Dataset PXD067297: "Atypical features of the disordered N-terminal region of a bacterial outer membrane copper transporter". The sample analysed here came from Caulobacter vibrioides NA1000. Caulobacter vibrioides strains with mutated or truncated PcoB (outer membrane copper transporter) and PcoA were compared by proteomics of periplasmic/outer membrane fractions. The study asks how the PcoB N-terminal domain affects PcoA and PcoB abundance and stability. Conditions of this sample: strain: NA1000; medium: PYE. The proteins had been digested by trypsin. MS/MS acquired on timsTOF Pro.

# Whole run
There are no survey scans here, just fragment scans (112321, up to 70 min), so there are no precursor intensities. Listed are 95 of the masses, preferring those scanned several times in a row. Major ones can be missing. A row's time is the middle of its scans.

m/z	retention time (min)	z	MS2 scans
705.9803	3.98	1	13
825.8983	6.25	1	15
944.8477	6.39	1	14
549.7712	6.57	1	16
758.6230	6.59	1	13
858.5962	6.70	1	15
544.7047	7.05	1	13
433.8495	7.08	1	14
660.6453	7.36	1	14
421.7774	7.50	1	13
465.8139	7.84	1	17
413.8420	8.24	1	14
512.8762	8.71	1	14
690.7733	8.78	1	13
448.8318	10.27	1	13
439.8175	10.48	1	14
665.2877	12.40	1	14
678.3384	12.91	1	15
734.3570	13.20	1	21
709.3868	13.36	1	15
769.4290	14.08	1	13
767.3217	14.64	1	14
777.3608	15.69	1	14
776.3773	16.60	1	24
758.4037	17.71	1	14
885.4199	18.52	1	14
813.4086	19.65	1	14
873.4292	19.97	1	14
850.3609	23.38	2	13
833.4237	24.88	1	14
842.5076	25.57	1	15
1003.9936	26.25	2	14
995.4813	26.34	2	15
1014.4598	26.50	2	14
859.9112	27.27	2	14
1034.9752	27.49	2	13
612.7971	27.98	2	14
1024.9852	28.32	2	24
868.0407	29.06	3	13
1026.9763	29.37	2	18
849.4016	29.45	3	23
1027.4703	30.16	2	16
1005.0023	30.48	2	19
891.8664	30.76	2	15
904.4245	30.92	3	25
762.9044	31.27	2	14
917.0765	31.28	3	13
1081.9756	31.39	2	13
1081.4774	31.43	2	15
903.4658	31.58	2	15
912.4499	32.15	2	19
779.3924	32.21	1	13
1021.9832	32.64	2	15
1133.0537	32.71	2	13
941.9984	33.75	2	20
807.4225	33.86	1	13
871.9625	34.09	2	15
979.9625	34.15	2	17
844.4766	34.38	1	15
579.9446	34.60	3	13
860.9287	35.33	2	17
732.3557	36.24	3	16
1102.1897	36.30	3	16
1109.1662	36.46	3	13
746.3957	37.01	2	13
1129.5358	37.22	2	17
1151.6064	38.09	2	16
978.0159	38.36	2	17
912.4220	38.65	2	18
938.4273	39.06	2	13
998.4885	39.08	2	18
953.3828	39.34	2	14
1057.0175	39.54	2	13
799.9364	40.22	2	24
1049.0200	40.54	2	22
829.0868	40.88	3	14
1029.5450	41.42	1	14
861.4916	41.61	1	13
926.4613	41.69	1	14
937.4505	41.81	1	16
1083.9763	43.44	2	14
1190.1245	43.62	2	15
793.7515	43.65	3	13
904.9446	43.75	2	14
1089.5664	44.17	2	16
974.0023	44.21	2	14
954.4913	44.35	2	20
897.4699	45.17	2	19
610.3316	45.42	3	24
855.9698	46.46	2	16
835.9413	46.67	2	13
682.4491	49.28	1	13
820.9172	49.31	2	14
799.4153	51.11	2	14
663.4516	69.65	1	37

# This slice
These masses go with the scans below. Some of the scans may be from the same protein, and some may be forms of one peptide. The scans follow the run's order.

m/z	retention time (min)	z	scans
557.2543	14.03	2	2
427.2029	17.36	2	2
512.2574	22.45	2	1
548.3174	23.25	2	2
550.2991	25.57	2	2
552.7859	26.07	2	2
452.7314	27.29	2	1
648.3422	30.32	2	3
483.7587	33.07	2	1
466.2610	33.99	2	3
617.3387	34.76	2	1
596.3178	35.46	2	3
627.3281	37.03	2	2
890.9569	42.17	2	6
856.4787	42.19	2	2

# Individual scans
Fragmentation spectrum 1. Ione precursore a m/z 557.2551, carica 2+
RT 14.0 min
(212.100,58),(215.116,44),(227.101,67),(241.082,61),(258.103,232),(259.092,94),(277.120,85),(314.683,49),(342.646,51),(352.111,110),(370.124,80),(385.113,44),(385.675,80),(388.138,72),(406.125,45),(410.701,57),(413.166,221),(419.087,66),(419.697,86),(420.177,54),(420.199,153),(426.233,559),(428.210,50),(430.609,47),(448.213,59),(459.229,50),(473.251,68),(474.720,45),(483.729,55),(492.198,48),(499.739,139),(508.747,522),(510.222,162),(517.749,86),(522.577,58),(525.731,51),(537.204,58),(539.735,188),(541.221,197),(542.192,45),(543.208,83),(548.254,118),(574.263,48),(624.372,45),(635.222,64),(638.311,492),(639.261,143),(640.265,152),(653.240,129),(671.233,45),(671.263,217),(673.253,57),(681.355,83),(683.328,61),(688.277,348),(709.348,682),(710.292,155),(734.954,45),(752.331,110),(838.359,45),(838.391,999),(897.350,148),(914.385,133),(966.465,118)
Best match: KAPEPDAEQE - 0.99
Source protein: NlpC/P60 family protein (CCNA_03031, A0A0H3CC60)
Assignments:
227.101 → internal PE
259.092 → y2-NH3
388.138 → y3-NH3
413.166 → internal EPDA
419.697 → b8²⁺
426.233 → b4
474.720 → b9-H2O²⁺
483.729 → b9²⁺
510.222 → internal PEPDA
541.221 → internal PDAEQ
548.254 → precursor-H2O²⁺
638.311 → b6
639.261 → internal PEPDAE
681.355 → a7
688.277 → y6
709.348 → b7
838.391 → b8
897.350 → y8-NH3

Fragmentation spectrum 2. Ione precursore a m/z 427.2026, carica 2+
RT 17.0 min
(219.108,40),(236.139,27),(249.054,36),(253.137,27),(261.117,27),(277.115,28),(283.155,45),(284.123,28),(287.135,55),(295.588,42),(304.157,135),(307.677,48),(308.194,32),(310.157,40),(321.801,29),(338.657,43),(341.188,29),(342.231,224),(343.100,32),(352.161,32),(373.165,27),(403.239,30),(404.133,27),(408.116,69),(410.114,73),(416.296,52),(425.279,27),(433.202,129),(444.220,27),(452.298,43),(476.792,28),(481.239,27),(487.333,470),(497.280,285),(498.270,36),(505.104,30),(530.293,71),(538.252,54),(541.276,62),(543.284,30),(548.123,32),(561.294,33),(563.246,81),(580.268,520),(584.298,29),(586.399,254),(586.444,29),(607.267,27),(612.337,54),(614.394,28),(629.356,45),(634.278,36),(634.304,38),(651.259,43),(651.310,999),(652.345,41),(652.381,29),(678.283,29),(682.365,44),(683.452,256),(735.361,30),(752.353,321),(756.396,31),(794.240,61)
Best match: TTAFEER - 0.99
Source protein: GTPase Era (era, B8H630)
Assignments:
277.115 → internal FE
287.135 → y2-NH3
304.157 → y2
433.202 → y3
563.246 → y4-NH3
580.268 → y4
634.278 → y5-NH3
651.310 → y5
752.353 → y6

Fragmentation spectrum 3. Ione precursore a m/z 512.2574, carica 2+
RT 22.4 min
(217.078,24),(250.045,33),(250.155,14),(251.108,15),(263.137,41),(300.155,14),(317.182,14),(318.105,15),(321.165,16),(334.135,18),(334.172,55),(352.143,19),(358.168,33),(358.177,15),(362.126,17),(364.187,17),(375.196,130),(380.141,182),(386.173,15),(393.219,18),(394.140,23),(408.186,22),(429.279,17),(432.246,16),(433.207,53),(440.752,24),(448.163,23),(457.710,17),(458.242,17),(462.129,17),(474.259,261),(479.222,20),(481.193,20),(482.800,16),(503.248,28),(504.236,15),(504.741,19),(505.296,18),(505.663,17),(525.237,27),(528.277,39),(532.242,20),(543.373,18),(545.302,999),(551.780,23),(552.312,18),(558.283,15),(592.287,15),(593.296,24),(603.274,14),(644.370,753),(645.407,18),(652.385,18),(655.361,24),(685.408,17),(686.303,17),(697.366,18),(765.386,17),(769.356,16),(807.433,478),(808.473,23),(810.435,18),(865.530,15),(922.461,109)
Best match: TDYVAVAER - 0.99
Source protein: NlpC/P60 family protein (CCNA_03031, A0A0H3CC60)
Assignments:
217.078 → b2
263.137 → internal YV
300.155 → internal VAE
334.172 → internal YVA
352.143 → a3
358.168 → y3-NH3
375.196 → y3
380.141 → b3
474.259 → y4
503.248 → precursor-H2O²⁺
528.277 → y5-NH3
532.242 → b5-H2O
545.302 → y5
644.370 → y6
807.433 → y7
922.461 → y8

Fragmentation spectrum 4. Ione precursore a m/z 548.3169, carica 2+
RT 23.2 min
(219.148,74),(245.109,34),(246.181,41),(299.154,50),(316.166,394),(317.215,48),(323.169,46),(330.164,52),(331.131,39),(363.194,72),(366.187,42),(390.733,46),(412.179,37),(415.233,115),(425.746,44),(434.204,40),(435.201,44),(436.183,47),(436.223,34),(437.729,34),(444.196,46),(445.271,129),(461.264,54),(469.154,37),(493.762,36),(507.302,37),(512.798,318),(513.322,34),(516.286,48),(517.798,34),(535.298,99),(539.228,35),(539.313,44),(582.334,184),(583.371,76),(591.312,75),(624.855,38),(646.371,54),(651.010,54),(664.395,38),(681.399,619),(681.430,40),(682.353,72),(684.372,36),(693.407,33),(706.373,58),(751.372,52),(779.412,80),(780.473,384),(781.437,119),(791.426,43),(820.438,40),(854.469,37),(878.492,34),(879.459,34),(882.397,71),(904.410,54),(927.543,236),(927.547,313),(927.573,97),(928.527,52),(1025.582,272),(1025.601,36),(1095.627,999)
Best match: APFVVHGAAVK - 0.99
Source protein: NAD(P)H-quinone reductase (CCNA_00205, A0A0H3C4P7)
Assignments:
246.181 → y2
316.166 → b3
317.215 → y3
390.733 → y8²⁺
415.233 → b4
445.271 → y5
512.798 → y10²⁺
539.313 → precursor-H2O²⁺
582.334 → y6
681.399 → y7
779.412 → b8
780.473 → y8
927.543 → y9
1095.627 → precursor

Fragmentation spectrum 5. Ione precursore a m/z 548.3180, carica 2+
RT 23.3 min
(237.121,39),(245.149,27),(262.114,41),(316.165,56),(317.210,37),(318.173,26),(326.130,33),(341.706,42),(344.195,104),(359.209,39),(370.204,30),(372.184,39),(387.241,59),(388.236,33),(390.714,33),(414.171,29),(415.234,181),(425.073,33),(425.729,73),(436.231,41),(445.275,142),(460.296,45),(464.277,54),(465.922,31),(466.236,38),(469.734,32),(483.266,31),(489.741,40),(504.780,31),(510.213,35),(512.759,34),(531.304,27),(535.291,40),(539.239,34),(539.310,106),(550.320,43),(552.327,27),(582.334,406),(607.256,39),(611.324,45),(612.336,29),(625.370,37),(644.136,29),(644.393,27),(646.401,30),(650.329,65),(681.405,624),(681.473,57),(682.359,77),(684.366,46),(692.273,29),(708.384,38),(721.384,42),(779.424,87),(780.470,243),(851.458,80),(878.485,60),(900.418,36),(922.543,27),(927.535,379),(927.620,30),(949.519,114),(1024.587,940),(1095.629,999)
Same precursor as scan 4 and at about the same time. Shared peaks include scan 4's b3, b4, b8, y5, y6, y7, y8 and y9.
Best match: APFVVHGAAVK - 0.99
Source protein: NAD(P)H-quinone reductase (CCNA_00205, A0A0H3C4P7)
Assignments:
316.165 → b3
344.195 → internal PFV
387.241 → a4
415.234 → b4
425.729 → b9²⁺
445.275 → y5
464.277 → y9²⁺
539.310 → precursor-H2O²⁺
582.334 → y6
681.405 → y7
708.384 → b7
779.424 → b8
780.470 → y8
927.535 → y9
949.519 → b10
1024.587 → y10
1095.629 → precursor

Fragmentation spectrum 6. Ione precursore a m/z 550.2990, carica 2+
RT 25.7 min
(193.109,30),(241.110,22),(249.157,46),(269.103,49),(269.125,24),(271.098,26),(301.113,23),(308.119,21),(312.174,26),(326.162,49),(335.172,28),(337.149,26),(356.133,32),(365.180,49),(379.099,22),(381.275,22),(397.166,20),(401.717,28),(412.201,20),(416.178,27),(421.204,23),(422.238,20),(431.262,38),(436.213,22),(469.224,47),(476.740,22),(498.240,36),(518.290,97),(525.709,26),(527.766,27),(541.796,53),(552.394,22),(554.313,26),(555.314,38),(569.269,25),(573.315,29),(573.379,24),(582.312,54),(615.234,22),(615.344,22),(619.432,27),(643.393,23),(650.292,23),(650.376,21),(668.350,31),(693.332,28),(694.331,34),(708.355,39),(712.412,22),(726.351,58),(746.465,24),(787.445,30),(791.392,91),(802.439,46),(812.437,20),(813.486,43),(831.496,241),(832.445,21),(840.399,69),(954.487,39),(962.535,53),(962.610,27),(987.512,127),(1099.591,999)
Best match: HMSLISGNIK - 0.99
Source protein: Lipoprotein releasing system transmembrane protein lolE (CCNA_02007, A0A0H3C9A2)
Assignments:
241.110 → a2
269.103 → b2
326.162 → b6-H2O²⁺
335.172 → b6²⁺
356.133 → b3
431.262 → y4
469.224 → b4
518.290 → y5
541.796 → precursor-NH3²⁺
554.313 → a5
582.312 → b5
708.355 → b7-H2O
726.351 → b7
813.486 → y8-H2O
831.496 → y8
840.399 → b8
962.535 → y9
1099.591 → precursor

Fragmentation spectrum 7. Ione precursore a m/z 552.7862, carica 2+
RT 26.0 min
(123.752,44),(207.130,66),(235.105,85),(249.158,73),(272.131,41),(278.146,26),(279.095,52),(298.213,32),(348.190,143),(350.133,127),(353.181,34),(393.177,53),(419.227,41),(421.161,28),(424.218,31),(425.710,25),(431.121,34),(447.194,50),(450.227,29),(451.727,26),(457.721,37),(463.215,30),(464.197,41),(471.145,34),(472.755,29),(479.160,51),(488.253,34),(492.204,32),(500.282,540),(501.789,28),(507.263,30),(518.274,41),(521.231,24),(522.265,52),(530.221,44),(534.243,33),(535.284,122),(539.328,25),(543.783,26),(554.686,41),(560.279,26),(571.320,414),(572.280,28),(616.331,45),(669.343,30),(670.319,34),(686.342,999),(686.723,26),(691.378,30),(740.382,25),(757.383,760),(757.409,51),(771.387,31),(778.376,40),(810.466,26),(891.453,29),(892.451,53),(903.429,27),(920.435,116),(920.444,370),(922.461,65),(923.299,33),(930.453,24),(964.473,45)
Best match: ALYADAPIDR - 0.99
Source protein: Type-4 uracil-DNA glycosylase (CCNA_01394, A0A0H3C7U1)
Assignments:
235.105 → internal YA
272.131 → y2-H2O
348.190 → b3
350.133 → internal YAD
419.227 → b4
451.727 → y8-H2O²⁺
463.215 → internal LYAD
500.282 → y4
543.783 → precursor-H2O²⁺
571.320 → y5
686.342 → y6
757.383 → y7
903.429 → y8-NH3
920.444 → y8
930.453 → b9

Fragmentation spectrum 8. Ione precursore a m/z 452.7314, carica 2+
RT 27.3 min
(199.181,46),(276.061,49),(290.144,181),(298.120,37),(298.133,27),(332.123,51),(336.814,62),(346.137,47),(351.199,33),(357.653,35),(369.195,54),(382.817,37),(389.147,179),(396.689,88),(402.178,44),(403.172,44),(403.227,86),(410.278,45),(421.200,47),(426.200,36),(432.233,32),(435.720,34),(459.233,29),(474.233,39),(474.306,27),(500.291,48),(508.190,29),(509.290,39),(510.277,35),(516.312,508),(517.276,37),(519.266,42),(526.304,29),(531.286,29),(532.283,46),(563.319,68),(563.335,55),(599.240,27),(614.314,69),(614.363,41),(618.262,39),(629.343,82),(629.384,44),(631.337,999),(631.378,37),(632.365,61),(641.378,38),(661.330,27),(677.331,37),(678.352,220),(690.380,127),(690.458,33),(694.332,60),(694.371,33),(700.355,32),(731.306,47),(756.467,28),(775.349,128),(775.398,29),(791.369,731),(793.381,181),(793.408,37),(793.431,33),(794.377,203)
Best match: LC(cam)DILDR - 0.99
Source protein: GTPase Era (era, B8H630)
Assignments:
276.061 → internal C(cam)D
290.144 → y2
389.147 → b3
403.227 → y3
516.312 → y4
614.314 → y5-NH3
631.337 → y5
791.369 → y6

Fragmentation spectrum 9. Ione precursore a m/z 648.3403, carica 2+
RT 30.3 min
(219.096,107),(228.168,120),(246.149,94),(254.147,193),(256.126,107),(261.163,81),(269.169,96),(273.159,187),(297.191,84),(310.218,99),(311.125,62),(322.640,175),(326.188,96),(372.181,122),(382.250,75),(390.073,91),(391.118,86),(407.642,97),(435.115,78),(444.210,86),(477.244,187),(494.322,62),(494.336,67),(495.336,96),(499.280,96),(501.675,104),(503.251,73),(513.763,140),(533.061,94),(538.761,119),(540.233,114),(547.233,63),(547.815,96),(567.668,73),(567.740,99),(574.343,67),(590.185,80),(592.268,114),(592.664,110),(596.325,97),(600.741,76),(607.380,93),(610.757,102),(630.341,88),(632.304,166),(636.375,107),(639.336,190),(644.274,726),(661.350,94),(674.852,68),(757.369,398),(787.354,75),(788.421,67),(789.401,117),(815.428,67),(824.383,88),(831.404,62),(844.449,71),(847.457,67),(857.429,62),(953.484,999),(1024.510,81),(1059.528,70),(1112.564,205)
Best match: ALSAPVLPPDC(cam)R - 0.90
Source protein: NlpC/P60 family protein (CCNA_03031, A0A0H3CC60)
Assignments:
254.147 → b3-H2O
256.126 → internal SAP
477.244 → y8²⁺
547.233 → y4
639.336 → precursor-H2O²⁺
644.274 → y5
757.369 → y6
953.484 → y8
1024.510 → y9

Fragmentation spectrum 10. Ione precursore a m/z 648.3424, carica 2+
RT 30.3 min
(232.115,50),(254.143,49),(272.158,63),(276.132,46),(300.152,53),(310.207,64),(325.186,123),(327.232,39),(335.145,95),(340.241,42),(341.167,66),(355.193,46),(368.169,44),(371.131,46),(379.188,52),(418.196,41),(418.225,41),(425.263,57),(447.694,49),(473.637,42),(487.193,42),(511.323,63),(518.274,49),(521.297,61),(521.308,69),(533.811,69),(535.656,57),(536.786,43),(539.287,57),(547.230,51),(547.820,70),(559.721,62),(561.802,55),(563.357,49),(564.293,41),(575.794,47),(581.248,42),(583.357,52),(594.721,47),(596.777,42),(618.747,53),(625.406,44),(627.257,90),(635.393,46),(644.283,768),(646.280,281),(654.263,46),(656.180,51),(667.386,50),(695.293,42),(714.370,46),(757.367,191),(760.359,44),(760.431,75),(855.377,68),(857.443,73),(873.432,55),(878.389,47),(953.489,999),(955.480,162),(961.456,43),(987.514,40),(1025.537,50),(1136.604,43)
Same precursor as scan 9 and at about the same time. Shared peaks include that scan's y4, y5, y6 and y8.
Best match: ALSAPVLPPDC(cam)R - 0.99
Source protein: NlpC/P60 family protein (CCNA_03031, A0A0H3CC60)
Assignments:
272.158 → b3
325.186 → b4-H2O
379.188 → y6²⁺
521.308 → b6-H2O
547.230 → y4
627.257 → y5-NH3
644.283 → y5
757.367 → y6
953.489 → y8

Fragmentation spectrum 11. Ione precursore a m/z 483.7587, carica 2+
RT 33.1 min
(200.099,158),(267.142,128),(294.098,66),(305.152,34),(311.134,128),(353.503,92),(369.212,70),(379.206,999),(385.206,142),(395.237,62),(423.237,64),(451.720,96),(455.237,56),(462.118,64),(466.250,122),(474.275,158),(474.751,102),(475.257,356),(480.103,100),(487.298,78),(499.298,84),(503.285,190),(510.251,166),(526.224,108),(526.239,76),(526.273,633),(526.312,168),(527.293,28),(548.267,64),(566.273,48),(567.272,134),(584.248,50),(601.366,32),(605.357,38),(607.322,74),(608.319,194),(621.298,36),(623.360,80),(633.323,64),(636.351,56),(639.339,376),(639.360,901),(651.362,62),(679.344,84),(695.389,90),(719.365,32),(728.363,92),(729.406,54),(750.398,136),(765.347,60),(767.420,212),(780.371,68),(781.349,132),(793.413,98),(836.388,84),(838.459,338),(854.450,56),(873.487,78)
Best match: QAQLFFGR - 0.99
Source protein: Lipoprotein releasing system transmembrane protein lolE (CCNA_02007, A0A0H3C9A2)
Assignments:
311.134 → b3-NH3
379.206 → y3
423.237 → b4-H2O
474.751 → precursor-H2O²⁺
475.257 → precursor-NH3²⁺
526.273 → y4
639.360 → y5
750.398 → y6-NH3
767.420 → y6
838.459 → y7

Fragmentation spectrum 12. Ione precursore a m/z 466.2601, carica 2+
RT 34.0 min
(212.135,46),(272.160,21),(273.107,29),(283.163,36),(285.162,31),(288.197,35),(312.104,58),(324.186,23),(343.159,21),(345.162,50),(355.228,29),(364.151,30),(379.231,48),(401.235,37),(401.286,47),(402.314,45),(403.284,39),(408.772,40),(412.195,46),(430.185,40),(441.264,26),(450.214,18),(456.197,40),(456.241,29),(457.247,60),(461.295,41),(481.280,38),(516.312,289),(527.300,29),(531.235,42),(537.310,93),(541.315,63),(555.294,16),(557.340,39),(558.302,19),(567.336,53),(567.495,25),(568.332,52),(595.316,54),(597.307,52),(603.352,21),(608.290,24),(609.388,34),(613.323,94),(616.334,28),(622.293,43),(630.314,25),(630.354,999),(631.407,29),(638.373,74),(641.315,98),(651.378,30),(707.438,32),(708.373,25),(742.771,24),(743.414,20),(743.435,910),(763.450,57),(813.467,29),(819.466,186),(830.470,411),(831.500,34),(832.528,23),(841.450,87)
Best match: TSINDLLR - 0.99
Source protein: 2,3,4,5-tetrahydropyridine-2,6-dicarboxylate N-succinyltransferase (dapD, Q9ABE7)
Assignments:
343.159 → internal IND
401.286 → y3
456.241 → internal INDL
516.312 → y4
531.235 → b5
613.323 → y5-NH3
630.354 → y5
743.435 → y6
830.470 → y7

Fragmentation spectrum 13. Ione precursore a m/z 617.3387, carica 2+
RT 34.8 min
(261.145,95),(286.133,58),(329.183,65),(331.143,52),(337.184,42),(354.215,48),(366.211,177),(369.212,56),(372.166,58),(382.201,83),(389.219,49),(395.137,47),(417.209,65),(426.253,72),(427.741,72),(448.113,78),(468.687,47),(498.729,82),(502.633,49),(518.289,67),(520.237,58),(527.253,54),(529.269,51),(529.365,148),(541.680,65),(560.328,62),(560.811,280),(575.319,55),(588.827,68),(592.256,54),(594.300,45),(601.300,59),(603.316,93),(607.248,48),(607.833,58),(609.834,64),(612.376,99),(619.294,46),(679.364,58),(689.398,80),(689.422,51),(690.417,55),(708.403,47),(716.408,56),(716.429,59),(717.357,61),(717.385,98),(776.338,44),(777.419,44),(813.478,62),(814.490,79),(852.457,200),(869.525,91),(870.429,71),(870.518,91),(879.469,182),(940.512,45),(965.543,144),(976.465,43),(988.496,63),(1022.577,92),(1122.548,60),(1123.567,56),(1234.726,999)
Best match: GGPGLYC(cam)AVIVK - 0.99
Source protein: 2,3,4,5-tetrahydropyridine-2,6-dicarboxylate N-succinyltransferase (dapD, Q9ABE7)
Assignments:
354.215 → a5
382.201 → b5
527.253 → b6-H2O
529.365 → y5
588.827 → y11²⁺
689.398 → y6
776.338 → b8
852.457 → y7
965.543 → y8
988.496 → b10
1022.577 → y9

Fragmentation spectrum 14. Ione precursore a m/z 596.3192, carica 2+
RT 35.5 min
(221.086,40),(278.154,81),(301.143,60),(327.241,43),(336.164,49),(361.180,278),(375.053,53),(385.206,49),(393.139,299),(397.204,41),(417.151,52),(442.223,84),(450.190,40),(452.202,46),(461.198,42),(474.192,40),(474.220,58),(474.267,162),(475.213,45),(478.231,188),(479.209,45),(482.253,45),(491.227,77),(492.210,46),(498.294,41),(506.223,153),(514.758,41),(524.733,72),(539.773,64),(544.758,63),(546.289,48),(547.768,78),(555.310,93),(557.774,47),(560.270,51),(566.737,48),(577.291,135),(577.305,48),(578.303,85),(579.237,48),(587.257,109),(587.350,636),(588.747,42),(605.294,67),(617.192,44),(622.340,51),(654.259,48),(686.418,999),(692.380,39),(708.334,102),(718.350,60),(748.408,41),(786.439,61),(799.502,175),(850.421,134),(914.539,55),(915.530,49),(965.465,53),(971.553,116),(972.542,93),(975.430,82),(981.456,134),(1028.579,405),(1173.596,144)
Best match: YGGDIVLIGER - 0.99
Source protein: Lipoprotein releasing system transmembrane protein lolE (CCNA_02007, A0A0H3C9A2)
Assignments:
361.180 → y3
385.206 → internal GDIV
393.139 → b4
474.267 → y4
478.231 → a5
506.223 → b5
587.350 → y5
605.294 → b6
686.418 → y6
799.502 → y7
971.553 → y9
1028.579 → y10

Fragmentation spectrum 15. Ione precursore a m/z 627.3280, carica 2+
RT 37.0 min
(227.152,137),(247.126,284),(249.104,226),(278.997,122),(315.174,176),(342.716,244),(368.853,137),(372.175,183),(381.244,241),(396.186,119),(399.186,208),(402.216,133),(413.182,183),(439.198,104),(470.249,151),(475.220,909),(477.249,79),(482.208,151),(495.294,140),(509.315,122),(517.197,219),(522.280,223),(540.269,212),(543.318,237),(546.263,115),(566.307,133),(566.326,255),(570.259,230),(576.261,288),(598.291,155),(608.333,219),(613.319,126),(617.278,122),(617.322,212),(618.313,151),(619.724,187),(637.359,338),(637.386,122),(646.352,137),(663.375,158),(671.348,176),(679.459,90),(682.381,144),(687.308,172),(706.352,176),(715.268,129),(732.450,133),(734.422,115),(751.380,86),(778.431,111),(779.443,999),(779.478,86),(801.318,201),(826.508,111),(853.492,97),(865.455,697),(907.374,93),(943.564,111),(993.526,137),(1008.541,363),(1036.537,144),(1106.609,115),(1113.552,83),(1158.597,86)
Best match: AAPGVIQAAPMVE - 0.99
Source protein: Lipoprotein releasing system transmembrane protein lolE (CCNA_02007, A0A0H3C9A2)
Assignments:
247.126 → y2
475.220 → y4
495.294 → internal PGVIQ
509.315 → b6
546.263 → y5
637.359 → b7
779.443 → b9
1106.609 → b12

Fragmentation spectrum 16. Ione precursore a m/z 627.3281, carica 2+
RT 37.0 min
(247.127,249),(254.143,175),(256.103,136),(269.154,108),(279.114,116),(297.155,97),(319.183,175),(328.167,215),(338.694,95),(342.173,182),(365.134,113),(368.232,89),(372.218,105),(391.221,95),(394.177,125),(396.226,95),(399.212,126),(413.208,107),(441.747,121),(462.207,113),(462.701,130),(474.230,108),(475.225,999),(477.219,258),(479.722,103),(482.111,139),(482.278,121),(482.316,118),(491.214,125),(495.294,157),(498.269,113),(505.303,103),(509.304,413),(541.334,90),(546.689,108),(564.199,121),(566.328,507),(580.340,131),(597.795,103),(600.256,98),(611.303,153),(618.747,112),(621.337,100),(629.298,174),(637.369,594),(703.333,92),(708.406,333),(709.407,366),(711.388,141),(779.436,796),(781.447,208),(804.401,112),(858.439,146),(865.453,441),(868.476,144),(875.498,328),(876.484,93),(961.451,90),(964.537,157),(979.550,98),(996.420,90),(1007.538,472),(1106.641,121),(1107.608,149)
The same precursor as scan 15 and at about the same time. Shared peaks include that scan's b6, b7, b9, y2 and y4.
Best match: AAPGVIQAAPMVE - 0.99
Source protein: Lipoprotein releasing system transmembrane protein lolE (CCNA_02007, A0A0H3C9A2)
Assignments:
247.127 → y2
297.155 → b4
328.167 → internal PMV
396.226 → b5
475.225 → y4
495.294 → internal PGVIQ
509.304 → b6
566.328 → internal PGVIQA
637.369 → b7
708.406 → b8
779.436 → b9
858.439 → y8
876.484 → b10
1007.538 → b11

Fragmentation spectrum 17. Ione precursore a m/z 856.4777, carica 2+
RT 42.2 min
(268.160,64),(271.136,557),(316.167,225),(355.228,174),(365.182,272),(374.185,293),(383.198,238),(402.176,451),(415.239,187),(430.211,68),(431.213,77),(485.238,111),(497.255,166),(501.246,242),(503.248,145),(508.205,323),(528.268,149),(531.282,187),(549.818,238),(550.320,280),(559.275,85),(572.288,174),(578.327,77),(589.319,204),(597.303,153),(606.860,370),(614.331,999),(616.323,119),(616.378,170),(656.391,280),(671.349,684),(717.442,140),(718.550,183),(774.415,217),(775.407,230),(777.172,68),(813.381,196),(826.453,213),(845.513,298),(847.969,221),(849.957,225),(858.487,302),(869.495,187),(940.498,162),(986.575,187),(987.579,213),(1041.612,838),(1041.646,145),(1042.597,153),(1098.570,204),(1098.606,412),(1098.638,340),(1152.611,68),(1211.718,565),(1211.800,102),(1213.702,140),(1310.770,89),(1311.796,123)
Best match: AQAMVIGPTQVTGAIVR - 0.90
Source protein: Lipoprotein releasing system transmembrane protein lolE (CCNA_02007, A0A0H3C9A2)
Assignments:
271.136 → b3
374.185 → a4
402.176 → b4
415.239 → internal AMVI
430.211 → internal QAMV
501.246 → b5
549.818 → y11²⁺
550.320 → y11²⁺ iso1
597.303 → b6-NH3
614.331 → b6
616.378 → y6
671.349 → b7
847.969 → precursor-NH3²⁺
1041.612 → y10
1098.638 → y11
1211.718 → y12
1310.770 → y13

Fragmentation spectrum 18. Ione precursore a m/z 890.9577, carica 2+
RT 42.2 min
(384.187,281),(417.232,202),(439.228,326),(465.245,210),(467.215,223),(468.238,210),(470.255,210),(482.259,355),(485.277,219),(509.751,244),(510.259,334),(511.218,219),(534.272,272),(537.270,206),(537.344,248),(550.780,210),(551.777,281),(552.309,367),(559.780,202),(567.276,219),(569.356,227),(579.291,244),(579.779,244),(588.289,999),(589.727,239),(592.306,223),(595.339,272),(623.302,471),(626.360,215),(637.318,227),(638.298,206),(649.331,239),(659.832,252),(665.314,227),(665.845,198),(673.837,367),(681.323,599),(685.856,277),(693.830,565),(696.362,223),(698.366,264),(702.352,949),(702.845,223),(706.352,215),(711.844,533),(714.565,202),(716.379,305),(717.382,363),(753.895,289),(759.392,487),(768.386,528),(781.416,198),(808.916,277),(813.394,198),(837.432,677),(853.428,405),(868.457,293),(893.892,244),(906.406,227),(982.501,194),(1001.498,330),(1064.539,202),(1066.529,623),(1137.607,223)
Best match: EVPGVANLGNNPTTGLVE - 0.85
Source protein: Riboflavin biosynthesis protein (CCNA_00740, A0A0H3C659)
Assignments:
417.232 → y4
482.259 → b5
649.331 → b7-H2O
698.366 → y7-H2O
716.379 → y7
813.394 → y8-NH3

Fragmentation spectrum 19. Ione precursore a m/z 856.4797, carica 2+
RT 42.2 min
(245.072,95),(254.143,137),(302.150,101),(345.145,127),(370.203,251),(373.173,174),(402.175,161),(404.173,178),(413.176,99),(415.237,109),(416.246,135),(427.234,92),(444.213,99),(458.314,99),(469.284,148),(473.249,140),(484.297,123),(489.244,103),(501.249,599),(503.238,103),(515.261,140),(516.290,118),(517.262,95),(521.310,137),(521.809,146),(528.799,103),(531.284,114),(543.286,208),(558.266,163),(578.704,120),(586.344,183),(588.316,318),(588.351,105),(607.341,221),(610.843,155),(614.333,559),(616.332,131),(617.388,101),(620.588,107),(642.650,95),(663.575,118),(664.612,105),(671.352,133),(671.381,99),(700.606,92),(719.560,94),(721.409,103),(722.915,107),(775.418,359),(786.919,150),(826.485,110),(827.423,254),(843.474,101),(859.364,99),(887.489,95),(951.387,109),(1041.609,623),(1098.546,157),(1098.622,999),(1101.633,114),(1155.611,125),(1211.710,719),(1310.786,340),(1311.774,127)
Same precursor as scan 17 and at about the same time. The peaks in common include scan 17's b4, b5, b6, b7, y10, y11, y12 and y13.
Best match: AQAMVIGPTQVTGAIVR - 0.90
Source protein: Lipoprotein releasing system transmembrane protein lolE (CCNA_02007, A0A0H3C9A2)
Assignments:
402.175 → b4
415.237 → internal AMVI
458.314 → y4
501.249 → b5
521.310 → y10²⁺
521.809 → y10²⁺ iso1
614.333 → b6
671.352 → b7
721.409 → y14²⁺
826.485 → y8-NH3
1041.609 → y10
1098.622 → y11
1211.710 → y12
1310.786 → y13

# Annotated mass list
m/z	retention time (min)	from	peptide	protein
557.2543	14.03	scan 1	KAPEPDAEQE	NlpC/P60 family protein (A0A0H3CC60)
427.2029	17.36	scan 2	TTAFEER	era
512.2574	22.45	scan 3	TDYVAVAER	NlpC/P60 family protein (A0A0H3CC60)
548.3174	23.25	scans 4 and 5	APFVVHGAAVK	NAD(P)H-quinone reductase (A0A0H3C4P7)
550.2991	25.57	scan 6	HMSLISGNIK	Lipoprotein releasing system transmembrane protein lolE (A0A0H3C9A2)
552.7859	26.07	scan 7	ALYADAPIDR	Type-4 uracil-DNA glycosylase (A0A0H3C7U1)
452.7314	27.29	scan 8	LC(cam)DILDR	era
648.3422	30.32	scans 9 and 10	ALSAPVLPPDC(cam)R	NlpC/P60 family protein (A0A0H3CC60)
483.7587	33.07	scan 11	QAQLFFGR	Lipoprotein releasing system transmembrane protein lolE (A0A0H3C9A2)
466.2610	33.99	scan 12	TSINDLLR	dapD
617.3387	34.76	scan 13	GGPGLYC(cam)AVIVK	dapD
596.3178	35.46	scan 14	YGGDIVLIGER	Lipoprotein releasing system transmembrane protein lolE (A0A0H3C9A2)
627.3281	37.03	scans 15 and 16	AAPGVIQAAPMVE	Lipoprotein releasing system transmembrane protein lolE (A0A0H3C9A2)
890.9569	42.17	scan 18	EVPGVANLGNNPTTGLVE	Riboflavin biosynthesis protein (A0A0H3C659)
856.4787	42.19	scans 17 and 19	AQAMVIGPTQVTGAIVR	Lipoprotein releasing system transmembrane protein lolE (A0A0H3C9A2)

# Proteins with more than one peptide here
- Scans 1, 3, 9 and 10: 3 peptides of NlpC/P60 family protein (CCNA_03031, A0A0H3CC60). These scans cover residues 46-55, 91-102 and 162-170 of its 279 residues.
- Scans 2 and 8: 2 peptides of GTPase Era (era, B8H630). These scans cover residues 233-239 and 280-286 of its 316 residues.
- Scans 6, 11, 14, 15, 16, 17 and 19: 5 peptides of Lipoprotein releasing system transmembrane protein lolE (CCNA_02007, A0A0H3C9A2). These scans cover residues 95-124, 133-142, 154-164 and 222-229 of its 426 residues.
- Scans 12 and 13: 2 peptides of 2,3,4,5-tetrahydropyridine-2,6-dicarboxylate N-succinyltransferase (dapD, Q9ABE7). These scans cover residues 247-258 and 268-275 of its 276 residues.